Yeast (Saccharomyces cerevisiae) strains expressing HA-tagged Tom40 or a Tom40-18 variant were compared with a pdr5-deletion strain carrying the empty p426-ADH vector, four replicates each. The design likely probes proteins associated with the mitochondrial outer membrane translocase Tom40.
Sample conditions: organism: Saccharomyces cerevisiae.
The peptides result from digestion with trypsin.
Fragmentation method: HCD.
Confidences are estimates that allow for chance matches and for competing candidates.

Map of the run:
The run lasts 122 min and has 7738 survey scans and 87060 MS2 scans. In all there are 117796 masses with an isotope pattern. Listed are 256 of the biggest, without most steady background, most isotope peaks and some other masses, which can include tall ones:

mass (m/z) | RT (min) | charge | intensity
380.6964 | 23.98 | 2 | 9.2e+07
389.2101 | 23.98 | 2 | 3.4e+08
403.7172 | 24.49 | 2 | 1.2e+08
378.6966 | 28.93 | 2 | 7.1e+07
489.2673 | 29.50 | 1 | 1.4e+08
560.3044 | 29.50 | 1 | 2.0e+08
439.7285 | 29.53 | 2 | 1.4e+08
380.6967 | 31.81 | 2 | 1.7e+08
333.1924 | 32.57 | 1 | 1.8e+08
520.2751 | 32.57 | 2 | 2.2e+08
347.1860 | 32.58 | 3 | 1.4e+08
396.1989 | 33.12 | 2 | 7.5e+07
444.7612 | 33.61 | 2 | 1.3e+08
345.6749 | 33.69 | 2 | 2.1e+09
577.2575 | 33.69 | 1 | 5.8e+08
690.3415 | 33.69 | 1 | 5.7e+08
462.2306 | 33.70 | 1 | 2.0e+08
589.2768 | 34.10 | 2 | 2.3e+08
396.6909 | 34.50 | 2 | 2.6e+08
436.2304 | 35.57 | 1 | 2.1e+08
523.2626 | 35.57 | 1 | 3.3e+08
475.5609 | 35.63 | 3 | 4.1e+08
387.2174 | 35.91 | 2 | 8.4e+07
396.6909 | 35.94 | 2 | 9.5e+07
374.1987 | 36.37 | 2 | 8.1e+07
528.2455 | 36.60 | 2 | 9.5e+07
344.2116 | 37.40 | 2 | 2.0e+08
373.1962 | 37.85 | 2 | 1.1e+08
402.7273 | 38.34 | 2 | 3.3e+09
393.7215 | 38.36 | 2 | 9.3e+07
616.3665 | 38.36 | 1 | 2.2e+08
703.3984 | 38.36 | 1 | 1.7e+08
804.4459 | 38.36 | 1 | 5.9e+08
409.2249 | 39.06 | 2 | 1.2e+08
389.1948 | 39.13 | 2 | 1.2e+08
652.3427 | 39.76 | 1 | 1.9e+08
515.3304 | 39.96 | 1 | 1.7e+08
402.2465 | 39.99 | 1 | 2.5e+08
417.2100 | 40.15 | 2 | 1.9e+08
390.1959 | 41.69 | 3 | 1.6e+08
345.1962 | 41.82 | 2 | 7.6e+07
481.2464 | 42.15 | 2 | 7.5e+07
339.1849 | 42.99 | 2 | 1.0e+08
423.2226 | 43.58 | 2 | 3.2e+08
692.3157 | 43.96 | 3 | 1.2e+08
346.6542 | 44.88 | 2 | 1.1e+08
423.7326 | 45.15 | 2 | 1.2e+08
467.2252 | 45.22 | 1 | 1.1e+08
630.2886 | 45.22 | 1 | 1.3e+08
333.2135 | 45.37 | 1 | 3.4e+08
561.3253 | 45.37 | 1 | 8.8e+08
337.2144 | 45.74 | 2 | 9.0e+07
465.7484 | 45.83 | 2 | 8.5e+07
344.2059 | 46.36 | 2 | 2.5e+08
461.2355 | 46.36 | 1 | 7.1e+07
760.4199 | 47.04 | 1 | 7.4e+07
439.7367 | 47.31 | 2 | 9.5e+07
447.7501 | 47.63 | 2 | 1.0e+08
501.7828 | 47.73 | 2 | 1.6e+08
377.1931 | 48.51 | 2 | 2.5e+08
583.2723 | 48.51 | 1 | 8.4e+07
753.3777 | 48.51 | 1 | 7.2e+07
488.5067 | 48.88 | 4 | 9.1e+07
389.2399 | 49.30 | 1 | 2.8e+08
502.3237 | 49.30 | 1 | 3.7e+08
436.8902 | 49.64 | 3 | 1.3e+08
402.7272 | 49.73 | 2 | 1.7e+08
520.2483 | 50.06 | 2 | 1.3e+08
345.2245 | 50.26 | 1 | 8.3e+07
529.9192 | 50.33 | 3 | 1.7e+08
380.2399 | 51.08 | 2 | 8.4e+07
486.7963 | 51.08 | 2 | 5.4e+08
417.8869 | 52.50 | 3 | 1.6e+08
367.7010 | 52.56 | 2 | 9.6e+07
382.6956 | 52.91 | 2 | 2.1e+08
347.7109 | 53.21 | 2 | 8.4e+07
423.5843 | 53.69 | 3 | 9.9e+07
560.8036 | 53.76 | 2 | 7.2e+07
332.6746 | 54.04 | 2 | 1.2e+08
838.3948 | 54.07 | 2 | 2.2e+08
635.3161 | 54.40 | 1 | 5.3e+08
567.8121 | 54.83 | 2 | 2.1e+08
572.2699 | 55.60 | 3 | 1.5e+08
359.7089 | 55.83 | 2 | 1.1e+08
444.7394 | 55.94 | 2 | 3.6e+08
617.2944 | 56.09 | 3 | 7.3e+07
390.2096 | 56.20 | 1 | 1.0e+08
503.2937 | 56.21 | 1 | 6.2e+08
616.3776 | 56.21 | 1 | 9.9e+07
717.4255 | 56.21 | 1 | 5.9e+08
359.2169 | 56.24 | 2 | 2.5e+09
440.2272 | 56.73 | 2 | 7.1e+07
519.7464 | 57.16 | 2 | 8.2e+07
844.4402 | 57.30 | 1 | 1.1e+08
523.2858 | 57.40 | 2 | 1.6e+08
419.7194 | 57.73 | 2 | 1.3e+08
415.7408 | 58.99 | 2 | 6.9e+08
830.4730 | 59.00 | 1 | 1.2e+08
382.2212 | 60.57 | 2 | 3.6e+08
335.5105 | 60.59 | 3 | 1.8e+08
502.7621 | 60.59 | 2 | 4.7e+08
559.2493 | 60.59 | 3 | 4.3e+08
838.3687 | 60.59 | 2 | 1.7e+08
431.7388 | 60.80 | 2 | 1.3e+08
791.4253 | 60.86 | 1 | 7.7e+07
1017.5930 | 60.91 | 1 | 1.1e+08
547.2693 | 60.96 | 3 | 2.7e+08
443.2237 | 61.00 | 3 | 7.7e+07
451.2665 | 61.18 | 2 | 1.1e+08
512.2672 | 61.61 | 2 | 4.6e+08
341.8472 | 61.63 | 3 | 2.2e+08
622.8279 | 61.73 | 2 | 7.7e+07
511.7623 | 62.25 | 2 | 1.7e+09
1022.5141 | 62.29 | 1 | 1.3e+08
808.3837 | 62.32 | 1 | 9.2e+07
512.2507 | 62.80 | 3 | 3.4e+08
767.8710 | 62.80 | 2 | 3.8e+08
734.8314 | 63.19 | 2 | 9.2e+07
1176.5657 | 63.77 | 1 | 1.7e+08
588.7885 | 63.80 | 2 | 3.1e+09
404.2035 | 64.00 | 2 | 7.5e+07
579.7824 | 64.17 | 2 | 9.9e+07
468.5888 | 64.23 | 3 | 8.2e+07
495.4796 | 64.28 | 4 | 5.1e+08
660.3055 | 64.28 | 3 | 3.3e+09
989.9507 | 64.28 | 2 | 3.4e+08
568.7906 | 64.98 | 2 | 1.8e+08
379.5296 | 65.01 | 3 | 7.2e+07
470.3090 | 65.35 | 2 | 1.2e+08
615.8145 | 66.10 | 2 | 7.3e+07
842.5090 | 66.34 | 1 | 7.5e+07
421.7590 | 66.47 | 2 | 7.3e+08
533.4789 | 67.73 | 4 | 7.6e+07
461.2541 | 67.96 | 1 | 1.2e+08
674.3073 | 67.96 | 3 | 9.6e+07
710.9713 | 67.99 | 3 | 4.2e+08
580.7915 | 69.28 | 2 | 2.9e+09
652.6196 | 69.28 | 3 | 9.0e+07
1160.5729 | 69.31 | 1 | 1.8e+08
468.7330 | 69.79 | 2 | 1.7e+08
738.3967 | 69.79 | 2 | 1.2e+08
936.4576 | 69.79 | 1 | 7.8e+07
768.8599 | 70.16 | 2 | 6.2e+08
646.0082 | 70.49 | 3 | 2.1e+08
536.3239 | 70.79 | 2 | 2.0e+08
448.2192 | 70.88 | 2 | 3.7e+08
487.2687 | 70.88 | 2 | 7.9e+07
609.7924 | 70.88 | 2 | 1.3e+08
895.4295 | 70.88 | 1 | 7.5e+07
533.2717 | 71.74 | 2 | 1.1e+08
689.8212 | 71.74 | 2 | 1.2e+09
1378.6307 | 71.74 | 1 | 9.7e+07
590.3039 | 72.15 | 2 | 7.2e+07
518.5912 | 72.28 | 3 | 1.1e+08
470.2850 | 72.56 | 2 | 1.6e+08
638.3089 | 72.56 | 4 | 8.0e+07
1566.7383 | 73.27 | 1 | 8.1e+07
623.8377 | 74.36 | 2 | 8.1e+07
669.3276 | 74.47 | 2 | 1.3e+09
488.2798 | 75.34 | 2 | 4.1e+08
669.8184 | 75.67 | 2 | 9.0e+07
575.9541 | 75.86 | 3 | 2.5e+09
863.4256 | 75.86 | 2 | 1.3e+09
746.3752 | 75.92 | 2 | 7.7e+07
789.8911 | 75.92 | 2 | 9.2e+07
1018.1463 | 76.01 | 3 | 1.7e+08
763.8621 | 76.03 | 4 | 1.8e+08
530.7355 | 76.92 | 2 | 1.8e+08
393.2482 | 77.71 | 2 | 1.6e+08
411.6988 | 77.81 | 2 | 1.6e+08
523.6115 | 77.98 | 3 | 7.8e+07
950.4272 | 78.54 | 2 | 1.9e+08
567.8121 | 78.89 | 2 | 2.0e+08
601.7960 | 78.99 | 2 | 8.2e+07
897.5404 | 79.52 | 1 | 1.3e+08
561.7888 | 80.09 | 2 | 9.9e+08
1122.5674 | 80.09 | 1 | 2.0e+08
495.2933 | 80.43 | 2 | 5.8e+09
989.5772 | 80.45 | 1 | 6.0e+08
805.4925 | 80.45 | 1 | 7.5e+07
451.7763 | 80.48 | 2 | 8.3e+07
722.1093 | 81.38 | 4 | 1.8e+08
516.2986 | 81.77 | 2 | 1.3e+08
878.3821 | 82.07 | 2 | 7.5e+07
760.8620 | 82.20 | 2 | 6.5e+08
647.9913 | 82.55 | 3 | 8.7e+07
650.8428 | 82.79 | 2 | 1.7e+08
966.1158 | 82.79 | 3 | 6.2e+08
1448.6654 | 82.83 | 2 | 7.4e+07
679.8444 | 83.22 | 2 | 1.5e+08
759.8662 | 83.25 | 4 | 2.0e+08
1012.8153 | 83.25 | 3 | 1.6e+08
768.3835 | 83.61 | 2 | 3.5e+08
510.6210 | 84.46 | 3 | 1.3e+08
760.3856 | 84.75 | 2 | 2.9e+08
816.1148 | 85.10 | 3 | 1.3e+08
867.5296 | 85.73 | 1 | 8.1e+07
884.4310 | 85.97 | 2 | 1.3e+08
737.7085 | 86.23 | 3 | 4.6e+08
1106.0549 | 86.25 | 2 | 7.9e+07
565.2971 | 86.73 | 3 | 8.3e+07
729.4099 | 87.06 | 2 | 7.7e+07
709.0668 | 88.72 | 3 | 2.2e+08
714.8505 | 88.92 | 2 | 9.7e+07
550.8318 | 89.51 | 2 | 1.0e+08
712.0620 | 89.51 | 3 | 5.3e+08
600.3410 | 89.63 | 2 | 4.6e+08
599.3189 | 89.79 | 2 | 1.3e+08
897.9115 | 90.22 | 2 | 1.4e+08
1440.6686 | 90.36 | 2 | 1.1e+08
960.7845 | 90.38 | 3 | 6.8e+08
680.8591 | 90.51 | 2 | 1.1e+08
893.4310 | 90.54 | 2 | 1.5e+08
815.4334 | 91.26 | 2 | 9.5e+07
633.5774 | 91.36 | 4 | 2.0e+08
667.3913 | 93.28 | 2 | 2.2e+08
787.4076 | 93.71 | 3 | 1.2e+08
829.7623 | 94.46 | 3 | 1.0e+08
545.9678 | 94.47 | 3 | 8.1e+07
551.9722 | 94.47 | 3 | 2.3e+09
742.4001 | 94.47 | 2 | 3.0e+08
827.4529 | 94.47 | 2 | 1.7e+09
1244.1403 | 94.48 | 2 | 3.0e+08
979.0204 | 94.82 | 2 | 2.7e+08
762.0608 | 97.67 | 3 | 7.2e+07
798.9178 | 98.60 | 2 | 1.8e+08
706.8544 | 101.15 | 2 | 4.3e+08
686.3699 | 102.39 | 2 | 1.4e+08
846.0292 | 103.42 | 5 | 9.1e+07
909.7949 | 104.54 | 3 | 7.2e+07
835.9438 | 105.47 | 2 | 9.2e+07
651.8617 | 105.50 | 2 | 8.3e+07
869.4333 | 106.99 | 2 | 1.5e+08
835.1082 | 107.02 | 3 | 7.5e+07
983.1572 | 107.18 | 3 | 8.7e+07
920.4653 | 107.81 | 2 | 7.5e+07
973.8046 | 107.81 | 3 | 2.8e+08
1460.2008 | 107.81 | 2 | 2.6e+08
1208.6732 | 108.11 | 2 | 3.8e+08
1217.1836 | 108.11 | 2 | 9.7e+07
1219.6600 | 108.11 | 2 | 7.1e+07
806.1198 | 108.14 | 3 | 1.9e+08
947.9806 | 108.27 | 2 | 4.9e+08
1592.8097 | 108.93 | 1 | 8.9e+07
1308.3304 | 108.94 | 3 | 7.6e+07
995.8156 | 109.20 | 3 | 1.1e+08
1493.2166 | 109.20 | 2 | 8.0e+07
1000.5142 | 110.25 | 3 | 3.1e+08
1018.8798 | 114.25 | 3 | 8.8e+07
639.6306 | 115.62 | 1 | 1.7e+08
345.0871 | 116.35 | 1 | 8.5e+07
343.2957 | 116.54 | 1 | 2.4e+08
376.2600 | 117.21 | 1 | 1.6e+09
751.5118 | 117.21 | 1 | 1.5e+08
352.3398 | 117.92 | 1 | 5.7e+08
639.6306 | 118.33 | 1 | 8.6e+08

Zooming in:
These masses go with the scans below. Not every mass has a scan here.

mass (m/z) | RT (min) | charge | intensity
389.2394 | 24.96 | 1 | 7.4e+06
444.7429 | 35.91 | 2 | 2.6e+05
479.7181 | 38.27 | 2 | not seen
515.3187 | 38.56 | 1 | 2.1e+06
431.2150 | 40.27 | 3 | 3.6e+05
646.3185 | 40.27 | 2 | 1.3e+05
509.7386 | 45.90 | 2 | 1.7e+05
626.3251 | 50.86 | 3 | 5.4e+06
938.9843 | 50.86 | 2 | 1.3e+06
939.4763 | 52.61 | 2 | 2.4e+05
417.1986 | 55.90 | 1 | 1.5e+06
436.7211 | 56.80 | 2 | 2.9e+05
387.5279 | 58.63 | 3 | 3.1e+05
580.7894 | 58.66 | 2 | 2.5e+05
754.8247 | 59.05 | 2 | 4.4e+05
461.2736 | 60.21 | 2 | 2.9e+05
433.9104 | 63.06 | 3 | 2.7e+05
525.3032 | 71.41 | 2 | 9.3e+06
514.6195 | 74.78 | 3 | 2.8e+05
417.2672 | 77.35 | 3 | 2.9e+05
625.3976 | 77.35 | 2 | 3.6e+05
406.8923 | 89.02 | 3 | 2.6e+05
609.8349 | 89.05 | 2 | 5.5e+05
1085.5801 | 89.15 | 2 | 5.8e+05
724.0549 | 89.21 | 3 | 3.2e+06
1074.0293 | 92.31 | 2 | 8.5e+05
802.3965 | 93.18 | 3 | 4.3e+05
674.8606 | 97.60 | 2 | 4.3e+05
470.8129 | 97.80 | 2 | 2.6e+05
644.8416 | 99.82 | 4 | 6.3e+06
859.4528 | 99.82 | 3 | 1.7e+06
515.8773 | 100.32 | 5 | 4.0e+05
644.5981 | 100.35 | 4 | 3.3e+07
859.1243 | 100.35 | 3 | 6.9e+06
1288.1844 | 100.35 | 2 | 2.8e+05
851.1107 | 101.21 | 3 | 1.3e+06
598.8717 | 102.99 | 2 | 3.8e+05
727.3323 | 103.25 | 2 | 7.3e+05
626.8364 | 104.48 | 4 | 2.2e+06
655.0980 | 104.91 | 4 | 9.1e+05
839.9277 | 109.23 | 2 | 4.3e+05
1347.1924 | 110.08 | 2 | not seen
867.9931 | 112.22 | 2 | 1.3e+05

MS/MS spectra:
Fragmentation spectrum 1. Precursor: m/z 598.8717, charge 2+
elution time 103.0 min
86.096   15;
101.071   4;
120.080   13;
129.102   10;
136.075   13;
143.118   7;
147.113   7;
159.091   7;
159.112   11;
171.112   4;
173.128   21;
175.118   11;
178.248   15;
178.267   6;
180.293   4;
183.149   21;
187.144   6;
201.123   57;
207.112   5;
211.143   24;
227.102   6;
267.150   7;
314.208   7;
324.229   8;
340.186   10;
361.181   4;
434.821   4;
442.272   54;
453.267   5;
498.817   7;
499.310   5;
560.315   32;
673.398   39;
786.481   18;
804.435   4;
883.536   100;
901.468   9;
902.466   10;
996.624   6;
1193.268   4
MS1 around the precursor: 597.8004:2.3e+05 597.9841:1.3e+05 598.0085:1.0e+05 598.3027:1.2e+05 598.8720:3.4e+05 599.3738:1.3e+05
First choice: SLLPLLGSQLR (secure)
Assigned peaks:
86.096: imm. L/I
101.071: imm. Q
143.118: int LG-CO
171.112: int LG
173.128: a2
175.118: y1
183.149: int LP-CO
201.123: b2
211.143: int LP
314.208: b3
324.229: int LLP
442.272: y8^2
498.817: y9^2
560.315: y5
673.398: y6
786.481: y7
883.536: y8
996.624: y9

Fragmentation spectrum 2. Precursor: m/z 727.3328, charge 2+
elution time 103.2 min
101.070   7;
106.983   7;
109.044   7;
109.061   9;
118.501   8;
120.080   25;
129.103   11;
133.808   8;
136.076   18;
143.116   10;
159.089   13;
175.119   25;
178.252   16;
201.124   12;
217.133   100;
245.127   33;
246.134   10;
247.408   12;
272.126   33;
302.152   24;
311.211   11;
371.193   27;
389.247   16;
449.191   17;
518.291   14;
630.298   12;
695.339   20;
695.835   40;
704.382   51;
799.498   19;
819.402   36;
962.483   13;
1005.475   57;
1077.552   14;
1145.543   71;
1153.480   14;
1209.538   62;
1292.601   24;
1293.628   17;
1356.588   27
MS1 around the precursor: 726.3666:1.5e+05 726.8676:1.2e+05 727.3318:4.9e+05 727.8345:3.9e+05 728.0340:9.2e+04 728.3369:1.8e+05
First choice: PFGM[+15.9949]WDWETLR (secure)
Assigned peaks:
120.080: imm. F
159.089: imm. W
175.119: y1
217.133: a2
245.127: b2
302.152: b3
389.247: y3
449.191: b4
518.291: y4
704.382: y5
819.402: y6
1005.475: y7
1145.543: y9-CH4SO
1209.538: y9
1292.601: y10-CH4SO
1356.588: y10

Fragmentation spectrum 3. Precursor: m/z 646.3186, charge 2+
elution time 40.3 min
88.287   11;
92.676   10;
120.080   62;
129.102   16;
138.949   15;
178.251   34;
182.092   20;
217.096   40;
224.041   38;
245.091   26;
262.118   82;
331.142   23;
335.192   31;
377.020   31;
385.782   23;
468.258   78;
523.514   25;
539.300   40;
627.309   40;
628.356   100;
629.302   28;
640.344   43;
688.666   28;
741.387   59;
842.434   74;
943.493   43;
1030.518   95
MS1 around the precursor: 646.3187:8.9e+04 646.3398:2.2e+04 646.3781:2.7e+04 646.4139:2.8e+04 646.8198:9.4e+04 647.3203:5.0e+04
First choice: FNSTTTTAPSHK (secure)
Assigned peaks:
120.080: imm. F
129.102: y1-H2O
245.091: b2-NH3
262.118: b2
331.142: b3-H2O
468.258: y4
539.300: y5
640.344: y6
741.387: y7
842.434: y8
943.493: y9
1030.518: y10

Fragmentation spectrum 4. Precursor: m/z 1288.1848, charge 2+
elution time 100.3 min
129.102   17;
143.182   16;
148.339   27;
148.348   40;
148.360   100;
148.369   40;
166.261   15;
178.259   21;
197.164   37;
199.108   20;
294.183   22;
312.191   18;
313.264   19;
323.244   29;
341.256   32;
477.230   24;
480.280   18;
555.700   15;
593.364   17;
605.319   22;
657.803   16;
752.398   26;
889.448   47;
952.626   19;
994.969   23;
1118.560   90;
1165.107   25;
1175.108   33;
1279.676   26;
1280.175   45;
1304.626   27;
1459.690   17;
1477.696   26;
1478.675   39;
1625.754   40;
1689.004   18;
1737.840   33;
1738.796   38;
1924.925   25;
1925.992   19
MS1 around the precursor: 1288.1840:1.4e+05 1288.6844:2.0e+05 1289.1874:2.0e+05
First choice: KVLPTLSVLFC[+71.0371]GEIDHFKNDTK (probable)
Assigned peaks:
129.102: y1-H2O
294.183: int LPT-H2O
312.191: int LPT
313.264: a3
323.244: b3-H2O
341.256: b3
477.230: y4
605.319: y5
752.398: y6
889.448: y7
1279.676: prec-NH3^2
1280.175: prec-NH3^2 13C
1459.690: y12-H2O
1477.696: y12
1737.840: y14

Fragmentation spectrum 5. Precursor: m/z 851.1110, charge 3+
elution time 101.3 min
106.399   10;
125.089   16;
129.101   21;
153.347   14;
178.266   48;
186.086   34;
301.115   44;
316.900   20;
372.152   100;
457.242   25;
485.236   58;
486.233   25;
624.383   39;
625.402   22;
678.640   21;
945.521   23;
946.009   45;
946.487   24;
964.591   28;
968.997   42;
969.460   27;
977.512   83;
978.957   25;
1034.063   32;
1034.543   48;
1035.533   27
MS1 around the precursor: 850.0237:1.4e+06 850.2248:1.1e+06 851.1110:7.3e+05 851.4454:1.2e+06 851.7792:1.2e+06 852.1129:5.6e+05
First choice: NADAIIPSM[+15.9949]SDNATAVNLIINHIK (probable)
Assigned peaks:
129.101: y1-H2O
186.086: b2
301.115: b3
372.152: b4
457.242: a5
485.236: b5
624.383: y5
964.591: y8
968.997: y18-NH3^2
977.512: y18^2
1034.063: y19^2

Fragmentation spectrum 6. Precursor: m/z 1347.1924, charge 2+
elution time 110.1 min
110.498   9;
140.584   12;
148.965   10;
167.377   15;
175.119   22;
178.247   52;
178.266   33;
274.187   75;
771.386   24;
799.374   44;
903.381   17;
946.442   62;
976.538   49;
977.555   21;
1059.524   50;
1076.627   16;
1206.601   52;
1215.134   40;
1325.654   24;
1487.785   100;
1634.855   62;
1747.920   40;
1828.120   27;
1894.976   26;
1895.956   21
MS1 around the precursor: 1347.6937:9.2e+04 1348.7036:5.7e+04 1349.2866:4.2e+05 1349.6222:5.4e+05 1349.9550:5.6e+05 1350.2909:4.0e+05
First choice: IFNEGTHFIFPWLDTPIIYDVR (probable)
Assigned peaks:
175.119: y1
274.187: y2
799.374: b7
946.442: b8
976.538: y8
1059.524: b9
1206.601: b10
1487.785: y12
1634.855: y13
1747.920: y14
1894.976: y15

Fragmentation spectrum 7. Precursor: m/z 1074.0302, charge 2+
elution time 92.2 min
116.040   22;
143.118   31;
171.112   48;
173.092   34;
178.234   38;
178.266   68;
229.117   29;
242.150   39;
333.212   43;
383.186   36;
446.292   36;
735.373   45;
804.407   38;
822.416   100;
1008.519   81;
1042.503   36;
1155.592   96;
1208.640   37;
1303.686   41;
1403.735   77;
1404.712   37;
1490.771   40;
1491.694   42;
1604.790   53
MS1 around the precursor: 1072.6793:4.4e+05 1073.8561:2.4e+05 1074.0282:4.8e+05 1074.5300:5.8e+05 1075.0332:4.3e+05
First choice: AVATEANSTFFSVSSSDLVSK (probable)
Assigned peaks:
143.118: a2
171.112: b2
173.092: int AT
229.117: int DL
242.150: b3
333.212: y3
446.292: y4
804.407: y8-H2O
822.416: y8
1008.519: y10
1155.592: y11
1604.790: y15

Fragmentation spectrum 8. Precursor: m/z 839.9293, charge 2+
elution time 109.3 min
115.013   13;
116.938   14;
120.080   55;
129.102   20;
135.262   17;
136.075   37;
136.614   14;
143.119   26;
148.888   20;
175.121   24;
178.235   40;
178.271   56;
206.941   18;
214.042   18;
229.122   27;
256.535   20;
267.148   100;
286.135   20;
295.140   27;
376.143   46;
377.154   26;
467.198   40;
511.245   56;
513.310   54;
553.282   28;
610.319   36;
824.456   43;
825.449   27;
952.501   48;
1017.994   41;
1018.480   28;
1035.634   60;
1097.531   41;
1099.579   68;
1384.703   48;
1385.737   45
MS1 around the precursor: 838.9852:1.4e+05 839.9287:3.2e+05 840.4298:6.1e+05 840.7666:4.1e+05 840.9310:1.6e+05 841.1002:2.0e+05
First choice: FFGDIFQTLVSNYK (secure)
Assigned peaks:
120.080: imm. F
129.102: y1-H2O
136.075: imm. Y
267.148: a2
295.140: b2
467.198: b4
511.245: y4
610.319: y5
824.456: y7
952.501: y8
1099.579: y9
1384.703: y12

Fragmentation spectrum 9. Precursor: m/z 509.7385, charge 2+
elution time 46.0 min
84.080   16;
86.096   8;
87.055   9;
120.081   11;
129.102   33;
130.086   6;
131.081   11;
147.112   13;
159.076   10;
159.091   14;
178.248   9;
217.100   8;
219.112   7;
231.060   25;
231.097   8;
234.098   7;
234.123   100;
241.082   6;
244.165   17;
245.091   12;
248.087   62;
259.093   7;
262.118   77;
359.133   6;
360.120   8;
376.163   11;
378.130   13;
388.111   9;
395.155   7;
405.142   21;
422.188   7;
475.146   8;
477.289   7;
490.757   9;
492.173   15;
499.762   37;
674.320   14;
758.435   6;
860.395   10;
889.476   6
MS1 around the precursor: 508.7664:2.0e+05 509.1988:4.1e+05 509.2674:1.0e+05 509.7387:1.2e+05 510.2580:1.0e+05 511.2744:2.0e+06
First choice: SAWNNQGNK (favoured)
Assigned peaks:
84.080: imm. K-NH3
87.055: imm. N
129.102: y1-H2O
130.086: y1-NH3
131.081: a2
147.112: y1
159.076: b2
159.091: imm. W
422.188: y7-NH3^2
674.320: y6
860.395: y7

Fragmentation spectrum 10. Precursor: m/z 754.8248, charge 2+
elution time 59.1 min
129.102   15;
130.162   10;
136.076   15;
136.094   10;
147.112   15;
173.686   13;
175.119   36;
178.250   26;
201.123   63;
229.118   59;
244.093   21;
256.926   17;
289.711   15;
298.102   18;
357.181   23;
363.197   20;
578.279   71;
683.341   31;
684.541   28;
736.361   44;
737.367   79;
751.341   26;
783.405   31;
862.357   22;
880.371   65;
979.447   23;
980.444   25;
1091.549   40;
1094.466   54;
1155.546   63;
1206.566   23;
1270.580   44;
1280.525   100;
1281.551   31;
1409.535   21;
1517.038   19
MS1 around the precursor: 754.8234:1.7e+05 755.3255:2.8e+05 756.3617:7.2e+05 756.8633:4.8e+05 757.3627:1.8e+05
First choice: VEGEDVEMTDEGAK (probable)
Assigned peaks:
129.102: y1-H2O
147.112: y1
201.123: a2
229.118: b2
751.341: y7
862.357: y8-H2O
880.371: y8
979.447: y9
980.444: y9 13C
1094.466: y10
1280.525: y12

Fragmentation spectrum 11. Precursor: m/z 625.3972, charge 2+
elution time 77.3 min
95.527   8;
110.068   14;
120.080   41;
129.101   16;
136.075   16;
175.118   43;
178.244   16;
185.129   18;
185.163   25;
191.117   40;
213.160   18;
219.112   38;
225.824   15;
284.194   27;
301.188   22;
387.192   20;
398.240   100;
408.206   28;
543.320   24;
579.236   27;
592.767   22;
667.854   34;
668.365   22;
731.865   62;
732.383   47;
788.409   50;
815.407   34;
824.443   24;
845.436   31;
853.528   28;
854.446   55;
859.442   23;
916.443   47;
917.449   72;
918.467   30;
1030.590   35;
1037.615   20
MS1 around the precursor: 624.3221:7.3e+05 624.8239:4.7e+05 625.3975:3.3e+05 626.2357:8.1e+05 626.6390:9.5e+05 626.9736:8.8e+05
First choice: IVALKDIVPPGK (probable)
Assigned peaks:
129.101: y1-H2O
185.163: a2
213.160: b2
284.194: b3
301.188: y3
398.240: y4
853.528: y8
1037.615: y10

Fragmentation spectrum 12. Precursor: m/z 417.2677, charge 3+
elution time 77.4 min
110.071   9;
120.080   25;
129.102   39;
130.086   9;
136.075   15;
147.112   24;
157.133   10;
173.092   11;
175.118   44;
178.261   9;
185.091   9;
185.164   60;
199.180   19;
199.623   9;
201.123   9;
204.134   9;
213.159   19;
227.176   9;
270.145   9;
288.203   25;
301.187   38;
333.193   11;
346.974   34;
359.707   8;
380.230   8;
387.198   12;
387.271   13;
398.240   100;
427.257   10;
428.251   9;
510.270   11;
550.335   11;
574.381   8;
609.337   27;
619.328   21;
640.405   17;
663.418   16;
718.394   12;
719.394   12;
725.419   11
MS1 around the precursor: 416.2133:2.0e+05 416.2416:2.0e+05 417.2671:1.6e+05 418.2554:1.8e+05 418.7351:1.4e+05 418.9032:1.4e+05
The same neutral mass as scan 11, at another charge and at about the same time. Recurring here: that scan's b2, y3 and y4.
First choice: IVALKDIVPPGK (secure)
Assigned peaks:
129.102: y1-H2O
130.086: y1-NH3
147.112: y1
185.164: a2
199.623: y4^2
204.134: y2
213.159: b2
301.187: y3
380.230: y4-H2O
398.240: y4
427.257: y8^2
428.251: int ALKD
640.405: b6
725.419: y7

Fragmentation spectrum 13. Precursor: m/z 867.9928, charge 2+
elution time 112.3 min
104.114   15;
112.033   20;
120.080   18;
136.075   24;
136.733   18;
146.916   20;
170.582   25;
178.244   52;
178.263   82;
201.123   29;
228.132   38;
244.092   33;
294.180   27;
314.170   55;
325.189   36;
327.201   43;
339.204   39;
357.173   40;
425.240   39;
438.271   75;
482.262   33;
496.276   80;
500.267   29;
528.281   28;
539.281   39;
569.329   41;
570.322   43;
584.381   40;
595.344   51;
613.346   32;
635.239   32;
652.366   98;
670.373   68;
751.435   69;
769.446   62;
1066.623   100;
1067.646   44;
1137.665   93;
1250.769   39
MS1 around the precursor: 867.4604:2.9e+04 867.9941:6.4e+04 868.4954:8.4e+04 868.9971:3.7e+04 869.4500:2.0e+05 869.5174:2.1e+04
First choice: GGIEGALAGFAISAIIFK (probable)
Assigned peaks:
120.080: imm. F
228.132: b3
294.180: y2
357.173: b4
569.329: y11^2
1066.623: y10
1137.665: y11
1250.769: y12

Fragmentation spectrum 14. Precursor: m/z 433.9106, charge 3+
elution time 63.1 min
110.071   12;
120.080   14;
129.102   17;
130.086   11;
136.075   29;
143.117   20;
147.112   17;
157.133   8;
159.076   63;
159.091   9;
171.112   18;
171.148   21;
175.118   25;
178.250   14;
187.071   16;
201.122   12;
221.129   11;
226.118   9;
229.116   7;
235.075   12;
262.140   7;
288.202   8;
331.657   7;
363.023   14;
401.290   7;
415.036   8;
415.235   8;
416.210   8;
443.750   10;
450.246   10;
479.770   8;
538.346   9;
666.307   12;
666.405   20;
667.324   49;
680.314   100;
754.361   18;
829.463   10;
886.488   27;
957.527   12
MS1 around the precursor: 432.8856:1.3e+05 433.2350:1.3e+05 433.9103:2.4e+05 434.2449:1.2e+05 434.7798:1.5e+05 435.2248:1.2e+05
First choice: VAATAGYGAHIIR (secure)
Assigned peaks:
110.071: imm. H
136.075: imm. Y
143.117: a2
171.112: b2
175.118: y1
288.202: y2
401.290: y3
415.235: y7^2
443.750: y8^2
538.346: y4
666.405: y6
829.463: y7
886.488: y8
957.527: y9

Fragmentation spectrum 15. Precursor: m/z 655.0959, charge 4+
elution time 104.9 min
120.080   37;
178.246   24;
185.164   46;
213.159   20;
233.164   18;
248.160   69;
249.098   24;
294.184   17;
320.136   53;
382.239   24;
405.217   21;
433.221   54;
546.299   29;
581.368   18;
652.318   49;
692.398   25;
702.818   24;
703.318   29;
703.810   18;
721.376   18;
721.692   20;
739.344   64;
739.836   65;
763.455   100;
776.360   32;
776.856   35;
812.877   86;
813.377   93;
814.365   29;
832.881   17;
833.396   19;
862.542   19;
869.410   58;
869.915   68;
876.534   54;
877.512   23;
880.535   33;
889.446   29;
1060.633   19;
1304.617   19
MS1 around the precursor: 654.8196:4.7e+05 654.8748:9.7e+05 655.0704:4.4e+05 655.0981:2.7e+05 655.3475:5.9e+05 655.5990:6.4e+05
First choice: [+42.0106]-KVLPTLSVLFC[+71.0371]GEIDHFKNDTK (outside chance)
Assigned peaks:
120.080: imm. F
248.160: y2
382.239: b7-H2O^2
581.368: b5
652.318: y11^2
739.344: y12^2
812.877: y13^2
813.377: y13^2 13C
862.542: b8-H2O
869.410: y14^2
869.915: y14^2 13C
880.535: b8
889.446: y7

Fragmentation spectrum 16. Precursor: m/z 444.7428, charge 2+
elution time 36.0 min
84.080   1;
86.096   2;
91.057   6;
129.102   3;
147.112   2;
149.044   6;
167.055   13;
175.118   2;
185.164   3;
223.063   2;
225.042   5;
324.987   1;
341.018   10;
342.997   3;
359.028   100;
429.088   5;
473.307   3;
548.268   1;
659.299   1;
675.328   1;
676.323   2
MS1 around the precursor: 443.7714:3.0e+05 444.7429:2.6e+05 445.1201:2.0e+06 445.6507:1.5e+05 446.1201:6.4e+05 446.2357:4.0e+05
First choice: VLQSAQDK (probable)
Assigned peaks:
84.080: imm. K-NH3
86.096: imm. L/I
129.102: y1-H2O
147.112: y1
185.164: a2
548.268: y5
659.299: y6-NH3
676.323: y6

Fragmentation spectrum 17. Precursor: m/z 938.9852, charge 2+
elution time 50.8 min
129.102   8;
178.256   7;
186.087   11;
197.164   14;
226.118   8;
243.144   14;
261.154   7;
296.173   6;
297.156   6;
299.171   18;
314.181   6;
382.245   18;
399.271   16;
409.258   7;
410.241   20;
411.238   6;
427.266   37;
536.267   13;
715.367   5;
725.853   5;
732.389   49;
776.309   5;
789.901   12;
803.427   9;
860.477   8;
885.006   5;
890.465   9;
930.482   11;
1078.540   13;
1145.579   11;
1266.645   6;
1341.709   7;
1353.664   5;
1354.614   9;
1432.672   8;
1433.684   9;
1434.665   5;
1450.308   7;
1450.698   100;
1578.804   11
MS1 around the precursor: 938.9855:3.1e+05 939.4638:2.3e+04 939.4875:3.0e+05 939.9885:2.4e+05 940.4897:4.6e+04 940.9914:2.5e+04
First choice: KNALPSSTSTSAPVSSTNK (secure)
Assigned peaks:
129.102: y1-H2O
186.087: int NA
226.118: b2-NH3
243.144: b2
261.154: y2
296.173: b3-H2O
297.156: b3-NH3
299.171: int NAL
314.181: b3
399.271: a4
409.258: b4-H2O
410.241: b4-NH3
427.266: b4
536.267: y5
715.367: y7-NH3
725.853: y15^2
732.389: y7
803.427: y8
890.465: y9
930.482: prec-NH3^2
1078.540: y11
1145.579: b12
1341.709: b14
1353.664: y14
1432.672: y15-H2O
1433.684: y15-NH3
1450.698: y15

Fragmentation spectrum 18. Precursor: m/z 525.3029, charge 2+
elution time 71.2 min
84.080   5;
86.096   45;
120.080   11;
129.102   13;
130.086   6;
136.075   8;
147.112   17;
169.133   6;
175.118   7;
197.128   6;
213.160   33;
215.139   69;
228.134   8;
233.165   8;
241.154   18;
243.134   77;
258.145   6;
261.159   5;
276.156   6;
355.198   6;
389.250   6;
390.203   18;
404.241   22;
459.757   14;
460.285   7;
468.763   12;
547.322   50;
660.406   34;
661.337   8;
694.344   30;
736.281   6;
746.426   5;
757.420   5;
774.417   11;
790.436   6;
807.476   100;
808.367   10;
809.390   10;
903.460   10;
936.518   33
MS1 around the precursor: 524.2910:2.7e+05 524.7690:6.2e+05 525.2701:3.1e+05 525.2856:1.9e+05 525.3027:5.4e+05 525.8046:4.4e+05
First choice: IEFLSANKK (secure)
Assigned peaks:
84.080: imm. K-NH3
86.096: imm. L/I
120.080: imm. F
129.102: y1-H2O
130.086: y1-NH3
147.112: y1
215.139: a2
233.165: int FL-CO
243.134: b2
261.159: int FL
389.250: y3
390.203: b3
404.241: y7^2
459.757: y8-H2O^2
460.285: y4
468.763: y8^2
547.322: y5
660.406: y6
807.476: y7
936.518: y8

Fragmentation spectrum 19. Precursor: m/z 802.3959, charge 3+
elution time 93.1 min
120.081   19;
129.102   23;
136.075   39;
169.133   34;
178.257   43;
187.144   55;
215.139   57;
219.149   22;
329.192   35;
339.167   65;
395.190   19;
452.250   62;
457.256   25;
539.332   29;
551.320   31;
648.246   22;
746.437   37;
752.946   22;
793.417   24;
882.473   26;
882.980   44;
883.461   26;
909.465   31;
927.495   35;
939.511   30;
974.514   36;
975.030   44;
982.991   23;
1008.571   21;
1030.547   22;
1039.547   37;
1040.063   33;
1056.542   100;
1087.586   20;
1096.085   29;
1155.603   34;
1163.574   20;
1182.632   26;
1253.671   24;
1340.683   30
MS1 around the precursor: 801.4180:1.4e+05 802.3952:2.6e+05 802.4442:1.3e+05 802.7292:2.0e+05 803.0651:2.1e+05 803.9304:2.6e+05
First choice: EDPVFYSNLSAC[+71.0371]YVSVGDLKK (probable)
Assigned peaks:
120.081: imm. F
129.102: y1-H2O
136.075: imm. Y
746.437: y7
909.465: y16^2
982.991: y17^2
1008.571: y9
1182.632: y10
1253.671: y11
1340.683: y12

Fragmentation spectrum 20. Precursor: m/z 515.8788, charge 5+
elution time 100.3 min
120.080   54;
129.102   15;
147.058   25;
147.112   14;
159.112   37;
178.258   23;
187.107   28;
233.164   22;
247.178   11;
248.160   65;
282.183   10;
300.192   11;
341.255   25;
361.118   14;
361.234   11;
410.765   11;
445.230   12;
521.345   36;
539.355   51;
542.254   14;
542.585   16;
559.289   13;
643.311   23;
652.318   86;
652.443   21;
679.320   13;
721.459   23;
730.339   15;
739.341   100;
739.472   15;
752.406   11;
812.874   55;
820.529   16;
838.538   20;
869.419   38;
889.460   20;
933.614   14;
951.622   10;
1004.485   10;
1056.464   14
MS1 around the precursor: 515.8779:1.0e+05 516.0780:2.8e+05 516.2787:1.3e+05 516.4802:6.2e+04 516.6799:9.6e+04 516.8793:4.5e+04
Same neutral mass as scan 4, at another charge and at about the same time. The peaks in common include that scan's b3, y6 and y7.
First choice: KVLPTLSVLFC[+71.0371]GEIDHFKNDTK (probable)
Assigned peaks:
120.080: imm. F
129.102: y1-H2O
147.112: y1
159.112: int SV-CO
187.107: int SV
248.160: y2
282.183: int LSV-H2O
300.192: int LSV
341.255: b3
361.118: int C[+71.0371]GE
361.234: b7-H2O^2
410.765: b8-H2O^2
445.230: y7^2
521.345: b5-H2O
539.355: b5
542.254: y13^3
542.585: y13^3 13C
559.289: y9^2
643.311: y11-H2O^2
652.318: y11^2
652.443: b6
721.459: b7-H2O
730.339: y12-H2O^2
739.341: y12^2
739.472: b7
752.406: y6
812.874: y13^2
820.529: b8-H2O
838.538: b8
869.419: y14^2
889.460: y7
933.614: b9-H2O
951.622: b9
1004.485: y8

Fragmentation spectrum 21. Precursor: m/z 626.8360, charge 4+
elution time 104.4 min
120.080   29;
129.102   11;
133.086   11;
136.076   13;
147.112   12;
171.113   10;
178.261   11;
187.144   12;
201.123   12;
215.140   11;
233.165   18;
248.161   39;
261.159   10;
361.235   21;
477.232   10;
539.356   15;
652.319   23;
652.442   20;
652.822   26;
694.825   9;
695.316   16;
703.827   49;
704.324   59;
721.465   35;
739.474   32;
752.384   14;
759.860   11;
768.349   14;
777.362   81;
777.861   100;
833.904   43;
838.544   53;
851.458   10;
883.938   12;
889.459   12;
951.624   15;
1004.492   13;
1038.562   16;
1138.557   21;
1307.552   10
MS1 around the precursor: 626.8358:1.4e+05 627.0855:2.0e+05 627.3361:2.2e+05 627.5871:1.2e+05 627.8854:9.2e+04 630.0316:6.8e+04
Against scan 4, the neutral mass is about 71.04 Da lighter. The peaks in common include scan 4's y4, y6 and y7.
First choice: KVLPTLSVLFCGEIDHFKNDTK (probable)
Assigned peaks:
120.080: imm. F
129.102: y1-H2O
147.112: y1
187.144: int TL-CO
201.123: int LS
215.140: int TL
233.165: int LF-CO
248.161: y2
261.159: int LF
361.235: b7-H2O^2
477.232: y4
539.356: b5
652.319: y11^2
652.442: b6
652.822: y11^2 13C
694.825: y12-H2O^2
695.316: y12-NH3^2
703.827: y12^2
704.324: y12^2 13C
721.465: b7-H2O
739.474: b7
752.384: y6
768.349: y13-H2O^2
777.362: y13^2
777.861: y13^2 13C
833.904: y14^2
838.544: b8
889.459: y7
951.624: b9
1004.492: y8

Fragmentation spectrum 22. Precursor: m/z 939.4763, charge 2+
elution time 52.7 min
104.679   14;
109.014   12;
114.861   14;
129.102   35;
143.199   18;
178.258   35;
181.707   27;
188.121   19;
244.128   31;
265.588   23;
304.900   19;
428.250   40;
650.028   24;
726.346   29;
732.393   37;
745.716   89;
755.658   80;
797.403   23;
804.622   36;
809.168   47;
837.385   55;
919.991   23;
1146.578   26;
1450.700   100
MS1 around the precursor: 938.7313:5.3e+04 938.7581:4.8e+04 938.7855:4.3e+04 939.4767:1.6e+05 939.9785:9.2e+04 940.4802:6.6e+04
Compared with scan 17, this peptide measures about 0.98 Da heavier. Recurring here: scan 17's y7 and y15. Shifted by that mass: that scan's b2 to 244.128, b4 to 428.250.
First choice: KN[+0.9840]ALPSSTSTSAPVSSTNK (uncertain)
Assigned peaks:
129.102: y1-H2O
244.128: b2
428.250: b4
732.393: y7
1450.700: y15

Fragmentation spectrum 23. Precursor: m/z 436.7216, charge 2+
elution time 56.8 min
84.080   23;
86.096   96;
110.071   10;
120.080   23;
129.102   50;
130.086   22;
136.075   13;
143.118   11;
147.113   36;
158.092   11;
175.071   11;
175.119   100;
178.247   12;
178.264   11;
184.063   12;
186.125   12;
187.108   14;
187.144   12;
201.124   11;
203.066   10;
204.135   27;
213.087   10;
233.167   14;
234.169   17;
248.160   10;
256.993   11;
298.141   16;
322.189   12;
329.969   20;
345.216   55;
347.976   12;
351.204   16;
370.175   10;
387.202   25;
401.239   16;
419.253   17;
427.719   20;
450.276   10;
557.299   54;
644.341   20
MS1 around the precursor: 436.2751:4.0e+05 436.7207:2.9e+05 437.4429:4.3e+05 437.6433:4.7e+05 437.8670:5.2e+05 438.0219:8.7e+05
First choice: DSLPDPTK (secure)
Assigned peaks:
84.080: imm. K-NH3
86.096: imm. L/I
129.102: y1-H2O
130.086: y1-NH3
147.113: y1
175.071: a2
203.066: b2
248.160: y2
298.141: b3-H2O
345.216: y3
427.719: prec-H2O^2
557.299: y5

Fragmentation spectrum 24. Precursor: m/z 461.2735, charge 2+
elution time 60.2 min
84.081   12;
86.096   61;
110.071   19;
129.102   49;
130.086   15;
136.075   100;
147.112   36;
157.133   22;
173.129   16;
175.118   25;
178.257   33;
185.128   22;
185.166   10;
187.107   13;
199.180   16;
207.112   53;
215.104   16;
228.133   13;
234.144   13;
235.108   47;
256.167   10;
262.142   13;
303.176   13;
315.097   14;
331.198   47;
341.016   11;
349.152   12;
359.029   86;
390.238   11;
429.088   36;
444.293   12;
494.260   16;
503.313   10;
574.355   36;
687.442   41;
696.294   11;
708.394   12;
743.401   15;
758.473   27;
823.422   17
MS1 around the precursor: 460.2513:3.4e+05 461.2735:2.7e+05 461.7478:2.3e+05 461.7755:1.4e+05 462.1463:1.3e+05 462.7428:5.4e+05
First choice: YALALKDK (secure)
Assigned peaks:
84.081: imm. K-NH3
86.096: imm. L/I
129.102: y1-H2O
130.086: y1-NH3
136.075: imm. Y
147.112: y1
157.133: int AL-CO
185.128: int AL
207.112: a2
235.108: b2
256.167: int ALA
262.142: y2
390.238: y3
503.313: y4
574.355: y5
687.442: y6
758.473: y7

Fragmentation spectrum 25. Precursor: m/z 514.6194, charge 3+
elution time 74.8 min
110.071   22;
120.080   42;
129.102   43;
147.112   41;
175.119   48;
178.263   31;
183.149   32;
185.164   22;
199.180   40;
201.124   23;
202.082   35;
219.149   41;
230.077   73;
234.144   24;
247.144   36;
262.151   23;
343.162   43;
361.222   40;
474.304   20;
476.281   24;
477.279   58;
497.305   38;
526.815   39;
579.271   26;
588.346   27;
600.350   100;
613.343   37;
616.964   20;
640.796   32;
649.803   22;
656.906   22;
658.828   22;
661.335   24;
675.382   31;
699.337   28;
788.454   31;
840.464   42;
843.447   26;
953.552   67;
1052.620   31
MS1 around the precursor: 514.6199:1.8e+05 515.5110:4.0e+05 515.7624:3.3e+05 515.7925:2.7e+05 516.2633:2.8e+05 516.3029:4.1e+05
First choice: NDIFVINIHSNKK (secure)
Assigned peaks:
110.071: imm. H
120.080: imm. F
129.102: y1-H2O
147.112: y1
202.082: a2
219.149: int FV-CO
230.077: b2
247.144: int FV
343.162: b3
476.281: y4
477.279: y8^2
526.815: y9^2
600.350: y10^2
613.343: y5
840.464: y7
953.552: y8
1052.620: y9

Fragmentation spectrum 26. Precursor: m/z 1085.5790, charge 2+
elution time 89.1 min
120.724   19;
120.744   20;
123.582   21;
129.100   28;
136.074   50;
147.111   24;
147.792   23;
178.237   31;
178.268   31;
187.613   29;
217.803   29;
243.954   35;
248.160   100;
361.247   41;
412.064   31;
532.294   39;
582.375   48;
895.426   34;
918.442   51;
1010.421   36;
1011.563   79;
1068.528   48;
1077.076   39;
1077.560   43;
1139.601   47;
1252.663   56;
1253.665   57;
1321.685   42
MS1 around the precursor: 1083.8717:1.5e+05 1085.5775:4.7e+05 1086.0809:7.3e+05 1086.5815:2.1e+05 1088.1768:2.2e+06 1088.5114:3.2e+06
First choice: GRGVLVSLNDQISSGYYITK (probable)
Assigned peaks:
129.100: y1-H2O
136.074: imm. Y
147.111: y1
248.160: y2
361.247: y3
582.375: b6
918.442: y8
1011.563: b10
1077.076: prec-NH3^2
1139.601: b11

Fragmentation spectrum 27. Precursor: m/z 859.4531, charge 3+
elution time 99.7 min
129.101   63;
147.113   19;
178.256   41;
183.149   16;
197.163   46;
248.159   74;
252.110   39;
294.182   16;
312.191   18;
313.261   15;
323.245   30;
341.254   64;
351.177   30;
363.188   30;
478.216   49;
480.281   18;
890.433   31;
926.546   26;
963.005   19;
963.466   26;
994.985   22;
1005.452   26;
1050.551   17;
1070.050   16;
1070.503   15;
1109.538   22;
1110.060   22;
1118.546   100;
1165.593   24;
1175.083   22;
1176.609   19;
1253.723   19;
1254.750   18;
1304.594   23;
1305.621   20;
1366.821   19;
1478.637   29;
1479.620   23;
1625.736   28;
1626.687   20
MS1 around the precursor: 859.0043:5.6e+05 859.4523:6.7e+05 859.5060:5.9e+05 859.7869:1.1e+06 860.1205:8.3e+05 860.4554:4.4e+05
Compared with scan 20, this peptide measures about 0.98 Da heavier. Recurring here: scan 20's b3, y1 and y2. Moved by the same mass: that scan's y7 to 890.433, y8 to 1005.452.
First choice: KVLPTLSVLFC[+71.0371]GEIDHFKN[+0.9840]DTK (probable)
Assigned peaks:
129.101: y1-H2O
147.113: y1
248.159: y2
294.182: int LPT-H2O
312.191: int LPT
313.261: a3
323.245: b3-H2O
341.254: b3
363.188: y3
478.216: y4
890.433: y7
1005.452: y8
1109.538: y19-H2O^2
1110.060: y19-NH3^2
1118.546: y9
1175.083: y20^2
1254.750: b11-H2O
1304.594: y11
1478.637: y12
1625.736: y13

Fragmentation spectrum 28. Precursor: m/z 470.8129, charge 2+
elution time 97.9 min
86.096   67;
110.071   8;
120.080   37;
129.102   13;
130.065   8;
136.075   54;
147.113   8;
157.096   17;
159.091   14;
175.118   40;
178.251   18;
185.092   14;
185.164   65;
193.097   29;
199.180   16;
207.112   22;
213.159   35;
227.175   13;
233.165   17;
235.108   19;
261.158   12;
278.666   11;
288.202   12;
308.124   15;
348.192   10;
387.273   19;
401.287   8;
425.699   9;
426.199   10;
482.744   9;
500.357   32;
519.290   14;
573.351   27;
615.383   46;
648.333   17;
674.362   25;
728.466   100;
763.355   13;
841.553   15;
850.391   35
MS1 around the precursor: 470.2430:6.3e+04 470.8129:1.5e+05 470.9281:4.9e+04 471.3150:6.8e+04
First choice: VLIDVLIR (secure)
Assigned peaks:
86.096: imm. L/I
175.118: y1
185.164: a2
199.180: int LI-CO
213.159: b2
227.175: int LI
288.202: y2
401.287: y3
500.357: y4
615.383: y5
728.466: y6
841.553: y7

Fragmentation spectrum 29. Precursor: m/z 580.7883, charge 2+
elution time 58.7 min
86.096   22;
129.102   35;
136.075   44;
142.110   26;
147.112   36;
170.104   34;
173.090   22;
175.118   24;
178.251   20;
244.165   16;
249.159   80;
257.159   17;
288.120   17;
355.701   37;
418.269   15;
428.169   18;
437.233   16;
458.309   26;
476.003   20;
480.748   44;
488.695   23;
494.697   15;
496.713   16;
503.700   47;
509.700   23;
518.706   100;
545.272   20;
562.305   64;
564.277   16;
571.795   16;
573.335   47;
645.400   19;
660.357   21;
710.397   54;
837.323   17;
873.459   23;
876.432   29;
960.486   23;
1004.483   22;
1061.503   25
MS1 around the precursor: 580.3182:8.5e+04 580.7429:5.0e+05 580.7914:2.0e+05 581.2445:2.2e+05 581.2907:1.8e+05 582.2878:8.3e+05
First choice: AESYHDLAVR (secure)
Assigned peaks:
86.096: imm. L/I
136.075: imm. Y
173.090: a2
175.118: y1
257.159: y2-NH3
288.120: b3
355.701: y6^2
437.233: y7^2
458.309: y4
480.748: y8^2
545.272: y9^2
573.335: y5
710.397: y6
873.459: y7
960.486: y8

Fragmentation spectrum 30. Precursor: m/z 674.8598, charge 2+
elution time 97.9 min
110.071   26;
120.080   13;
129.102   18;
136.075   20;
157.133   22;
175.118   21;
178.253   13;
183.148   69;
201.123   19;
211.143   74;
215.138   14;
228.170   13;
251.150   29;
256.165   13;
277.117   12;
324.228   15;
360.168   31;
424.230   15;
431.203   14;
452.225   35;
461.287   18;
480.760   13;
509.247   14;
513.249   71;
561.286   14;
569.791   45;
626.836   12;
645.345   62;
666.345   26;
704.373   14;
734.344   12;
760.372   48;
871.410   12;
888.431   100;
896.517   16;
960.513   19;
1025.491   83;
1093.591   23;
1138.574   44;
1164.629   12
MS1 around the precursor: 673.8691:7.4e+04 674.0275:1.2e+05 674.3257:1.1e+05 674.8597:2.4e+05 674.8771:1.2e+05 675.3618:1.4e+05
First choice: PILHQDWLNGR (secure)
Assigned peaks:
110.071: imm. H
175.118: y1
183.148: a2
211.143: b2
251.150: int LH
324.228: b3
461.287: b4
513.249: y8^2
569.791: y9^2
645.345: y5
666.345: prec-NH3^2
704.373: b6
760.372: y6
871.410: y7-NH3
888.431: y7
1025.491: y8
1138.574: y9

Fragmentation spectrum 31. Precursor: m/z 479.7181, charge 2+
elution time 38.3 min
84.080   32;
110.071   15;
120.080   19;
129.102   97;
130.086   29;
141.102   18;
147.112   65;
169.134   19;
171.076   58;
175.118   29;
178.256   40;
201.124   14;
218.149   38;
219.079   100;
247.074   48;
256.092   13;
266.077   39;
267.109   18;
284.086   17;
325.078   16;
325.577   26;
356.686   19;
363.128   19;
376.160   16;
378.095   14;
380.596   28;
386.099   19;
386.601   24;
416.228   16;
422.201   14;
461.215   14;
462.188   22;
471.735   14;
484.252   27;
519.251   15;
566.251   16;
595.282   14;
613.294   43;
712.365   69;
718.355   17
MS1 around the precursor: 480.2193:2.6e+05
First choice: DMVEHEAK (secure)
Assigned peaks:
84.080: imm. K-NH3
110.071: imm. H
129.102: y1-H2O
130.086: y1-NH3
147.112: y1
201.124: y2-NH3
218.149: y2
219.079: a2
247.074: b2
267.109: int EH
356.686: y6^2
422.201: y7^2
484.252: y4
595.282: y5-H2O
613.294: y5
712.365: y6

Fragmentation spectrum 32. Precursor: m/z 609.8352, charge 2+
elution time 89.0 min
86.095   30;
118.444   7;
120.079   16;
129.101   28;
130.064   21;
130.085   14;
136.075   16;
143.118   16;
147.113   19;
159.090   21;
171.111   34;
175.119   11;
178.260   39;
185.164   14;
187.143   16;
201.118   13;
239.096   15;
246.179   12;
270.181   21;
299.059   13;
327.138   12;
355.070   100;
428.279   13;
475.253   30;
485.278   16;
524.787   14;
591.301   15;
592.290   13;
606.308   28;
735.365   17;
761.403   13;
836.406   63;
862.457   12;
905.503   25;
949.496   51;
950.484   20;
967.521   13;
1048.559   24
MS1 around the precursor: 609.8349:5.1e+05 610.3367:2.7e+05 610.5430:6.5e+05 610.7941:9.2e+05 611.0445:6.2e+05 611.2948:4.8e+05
First choice: GLVLTEHFFR (secure)
Assigned peaks:
86.095: imm. L/I
120.079: imm. F
143.118: a2
171.111: b2
175.119: y1
270.181: b3
475.253: y7^2
524.787: y8^2
606.308: y4
735.365: y5
836.406: y6
949.496: y7
1048.559: y8

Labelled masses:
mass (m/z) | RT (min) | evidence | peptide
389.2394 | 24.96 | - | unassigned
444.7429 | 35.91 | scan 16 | VLQSAQDK
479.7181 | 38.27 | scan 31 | DMVEHEAK
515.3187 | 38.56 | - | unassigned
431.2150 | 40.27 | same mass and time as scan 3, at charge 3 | FNSTTTTAPSHK
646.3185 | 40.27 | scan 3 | FNSTTTTAPSHK
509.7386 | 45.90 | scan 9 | SAWNNQGNK (uncertain)
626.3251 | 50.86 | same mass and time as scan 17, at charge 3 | KNALPSSTSTSAPVSSTNK
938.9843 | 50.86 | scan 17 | KNALPSSTSTSAPVSSTNK
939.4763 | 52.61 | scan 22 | KN[+0.9840]ALPSSTSTSAPVSSTNK (uncertain)
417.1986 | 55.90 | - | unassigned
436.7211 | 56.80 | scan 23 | DSLPDPTK
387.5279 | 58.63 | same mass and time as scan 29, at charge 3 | AESYHDLAVR
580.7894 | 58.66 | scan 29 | AESYHDLAVR
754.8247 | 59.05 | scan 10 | VEGEDVEMTDEGAK
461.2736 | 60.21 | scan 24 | YALALKDK
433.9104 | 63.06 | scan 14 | VAATAGYGAHIIR
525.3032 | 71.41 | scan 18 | IEFLSANKK
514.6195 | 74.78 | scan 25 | NDIFVINIHSNKK
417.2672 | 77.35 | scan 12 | IVALKDIVPPGK
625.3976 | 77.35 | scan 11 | IVALKDIVPPGK
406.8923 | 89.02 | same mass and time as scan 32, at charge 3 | GLVLTEHFFR
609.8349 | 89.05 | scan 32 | GLVLTEHFFR
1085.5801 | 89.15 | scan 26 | GRGVLVSLNDQISSGYYITK
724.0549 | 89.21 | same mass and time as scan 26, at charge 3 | GRGVLVSLNDQISSGYYITK
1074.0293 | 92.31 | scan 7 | AVATEANSTFFSVSSSDLVSK
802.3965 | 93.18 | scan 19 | EDPVFYSNLSAC[+71.0371]YVSVGDLKK
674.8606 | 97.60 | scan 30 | PILHQDWLNGR
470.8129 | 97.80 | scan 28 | VLIDVLIR
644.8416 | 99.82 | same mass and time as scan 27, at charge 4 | KVLPTLSVLFC[+71.0371]GEIDHFKN[+0.9840]DTK
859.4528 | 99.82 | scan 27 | KVLPTLSVLFC[+71.0371]GEIDHFKN[+0.9840]DTK
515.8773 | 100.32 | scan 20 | KVLPTLSVLFC[+71.0371]GEIDHFKNDTK
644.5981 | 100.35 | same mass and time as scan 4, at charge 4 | KVLPTLSVLFC[+71.0371]GEIDHFKNDTK
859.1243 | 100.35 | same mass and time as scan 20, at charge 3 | KVLPTLSVLFC[+71.0371]GEIDHFKNDTK
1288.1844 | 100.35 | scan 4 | KVLPTLSVLFC[+71.0371]GEIDHFKNDTK
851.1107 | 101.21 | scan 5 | NADAIIPSM[+15.9949]SDNATAVNLIINHIK
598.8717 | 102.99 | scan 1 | SLLPLLGSQLR
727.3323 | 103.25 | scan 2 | PFGM[+15.9949]WDWETLR
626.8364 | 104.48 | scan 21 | KVLPTLSVLFCGEIDHFKNDTK
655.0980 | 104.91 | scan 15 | [+42.0106]-KVLPTLSVLFC[+71.0371]GEIDHFKNDTK (only a guess)
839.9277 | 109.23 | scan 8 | FFGDIFQTLVSNYK
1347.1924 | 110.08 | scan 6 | IFNEGTHFIFPWLDTPIIYDVR
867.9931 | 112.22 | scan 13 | GGIEGALAGFAISAIIFK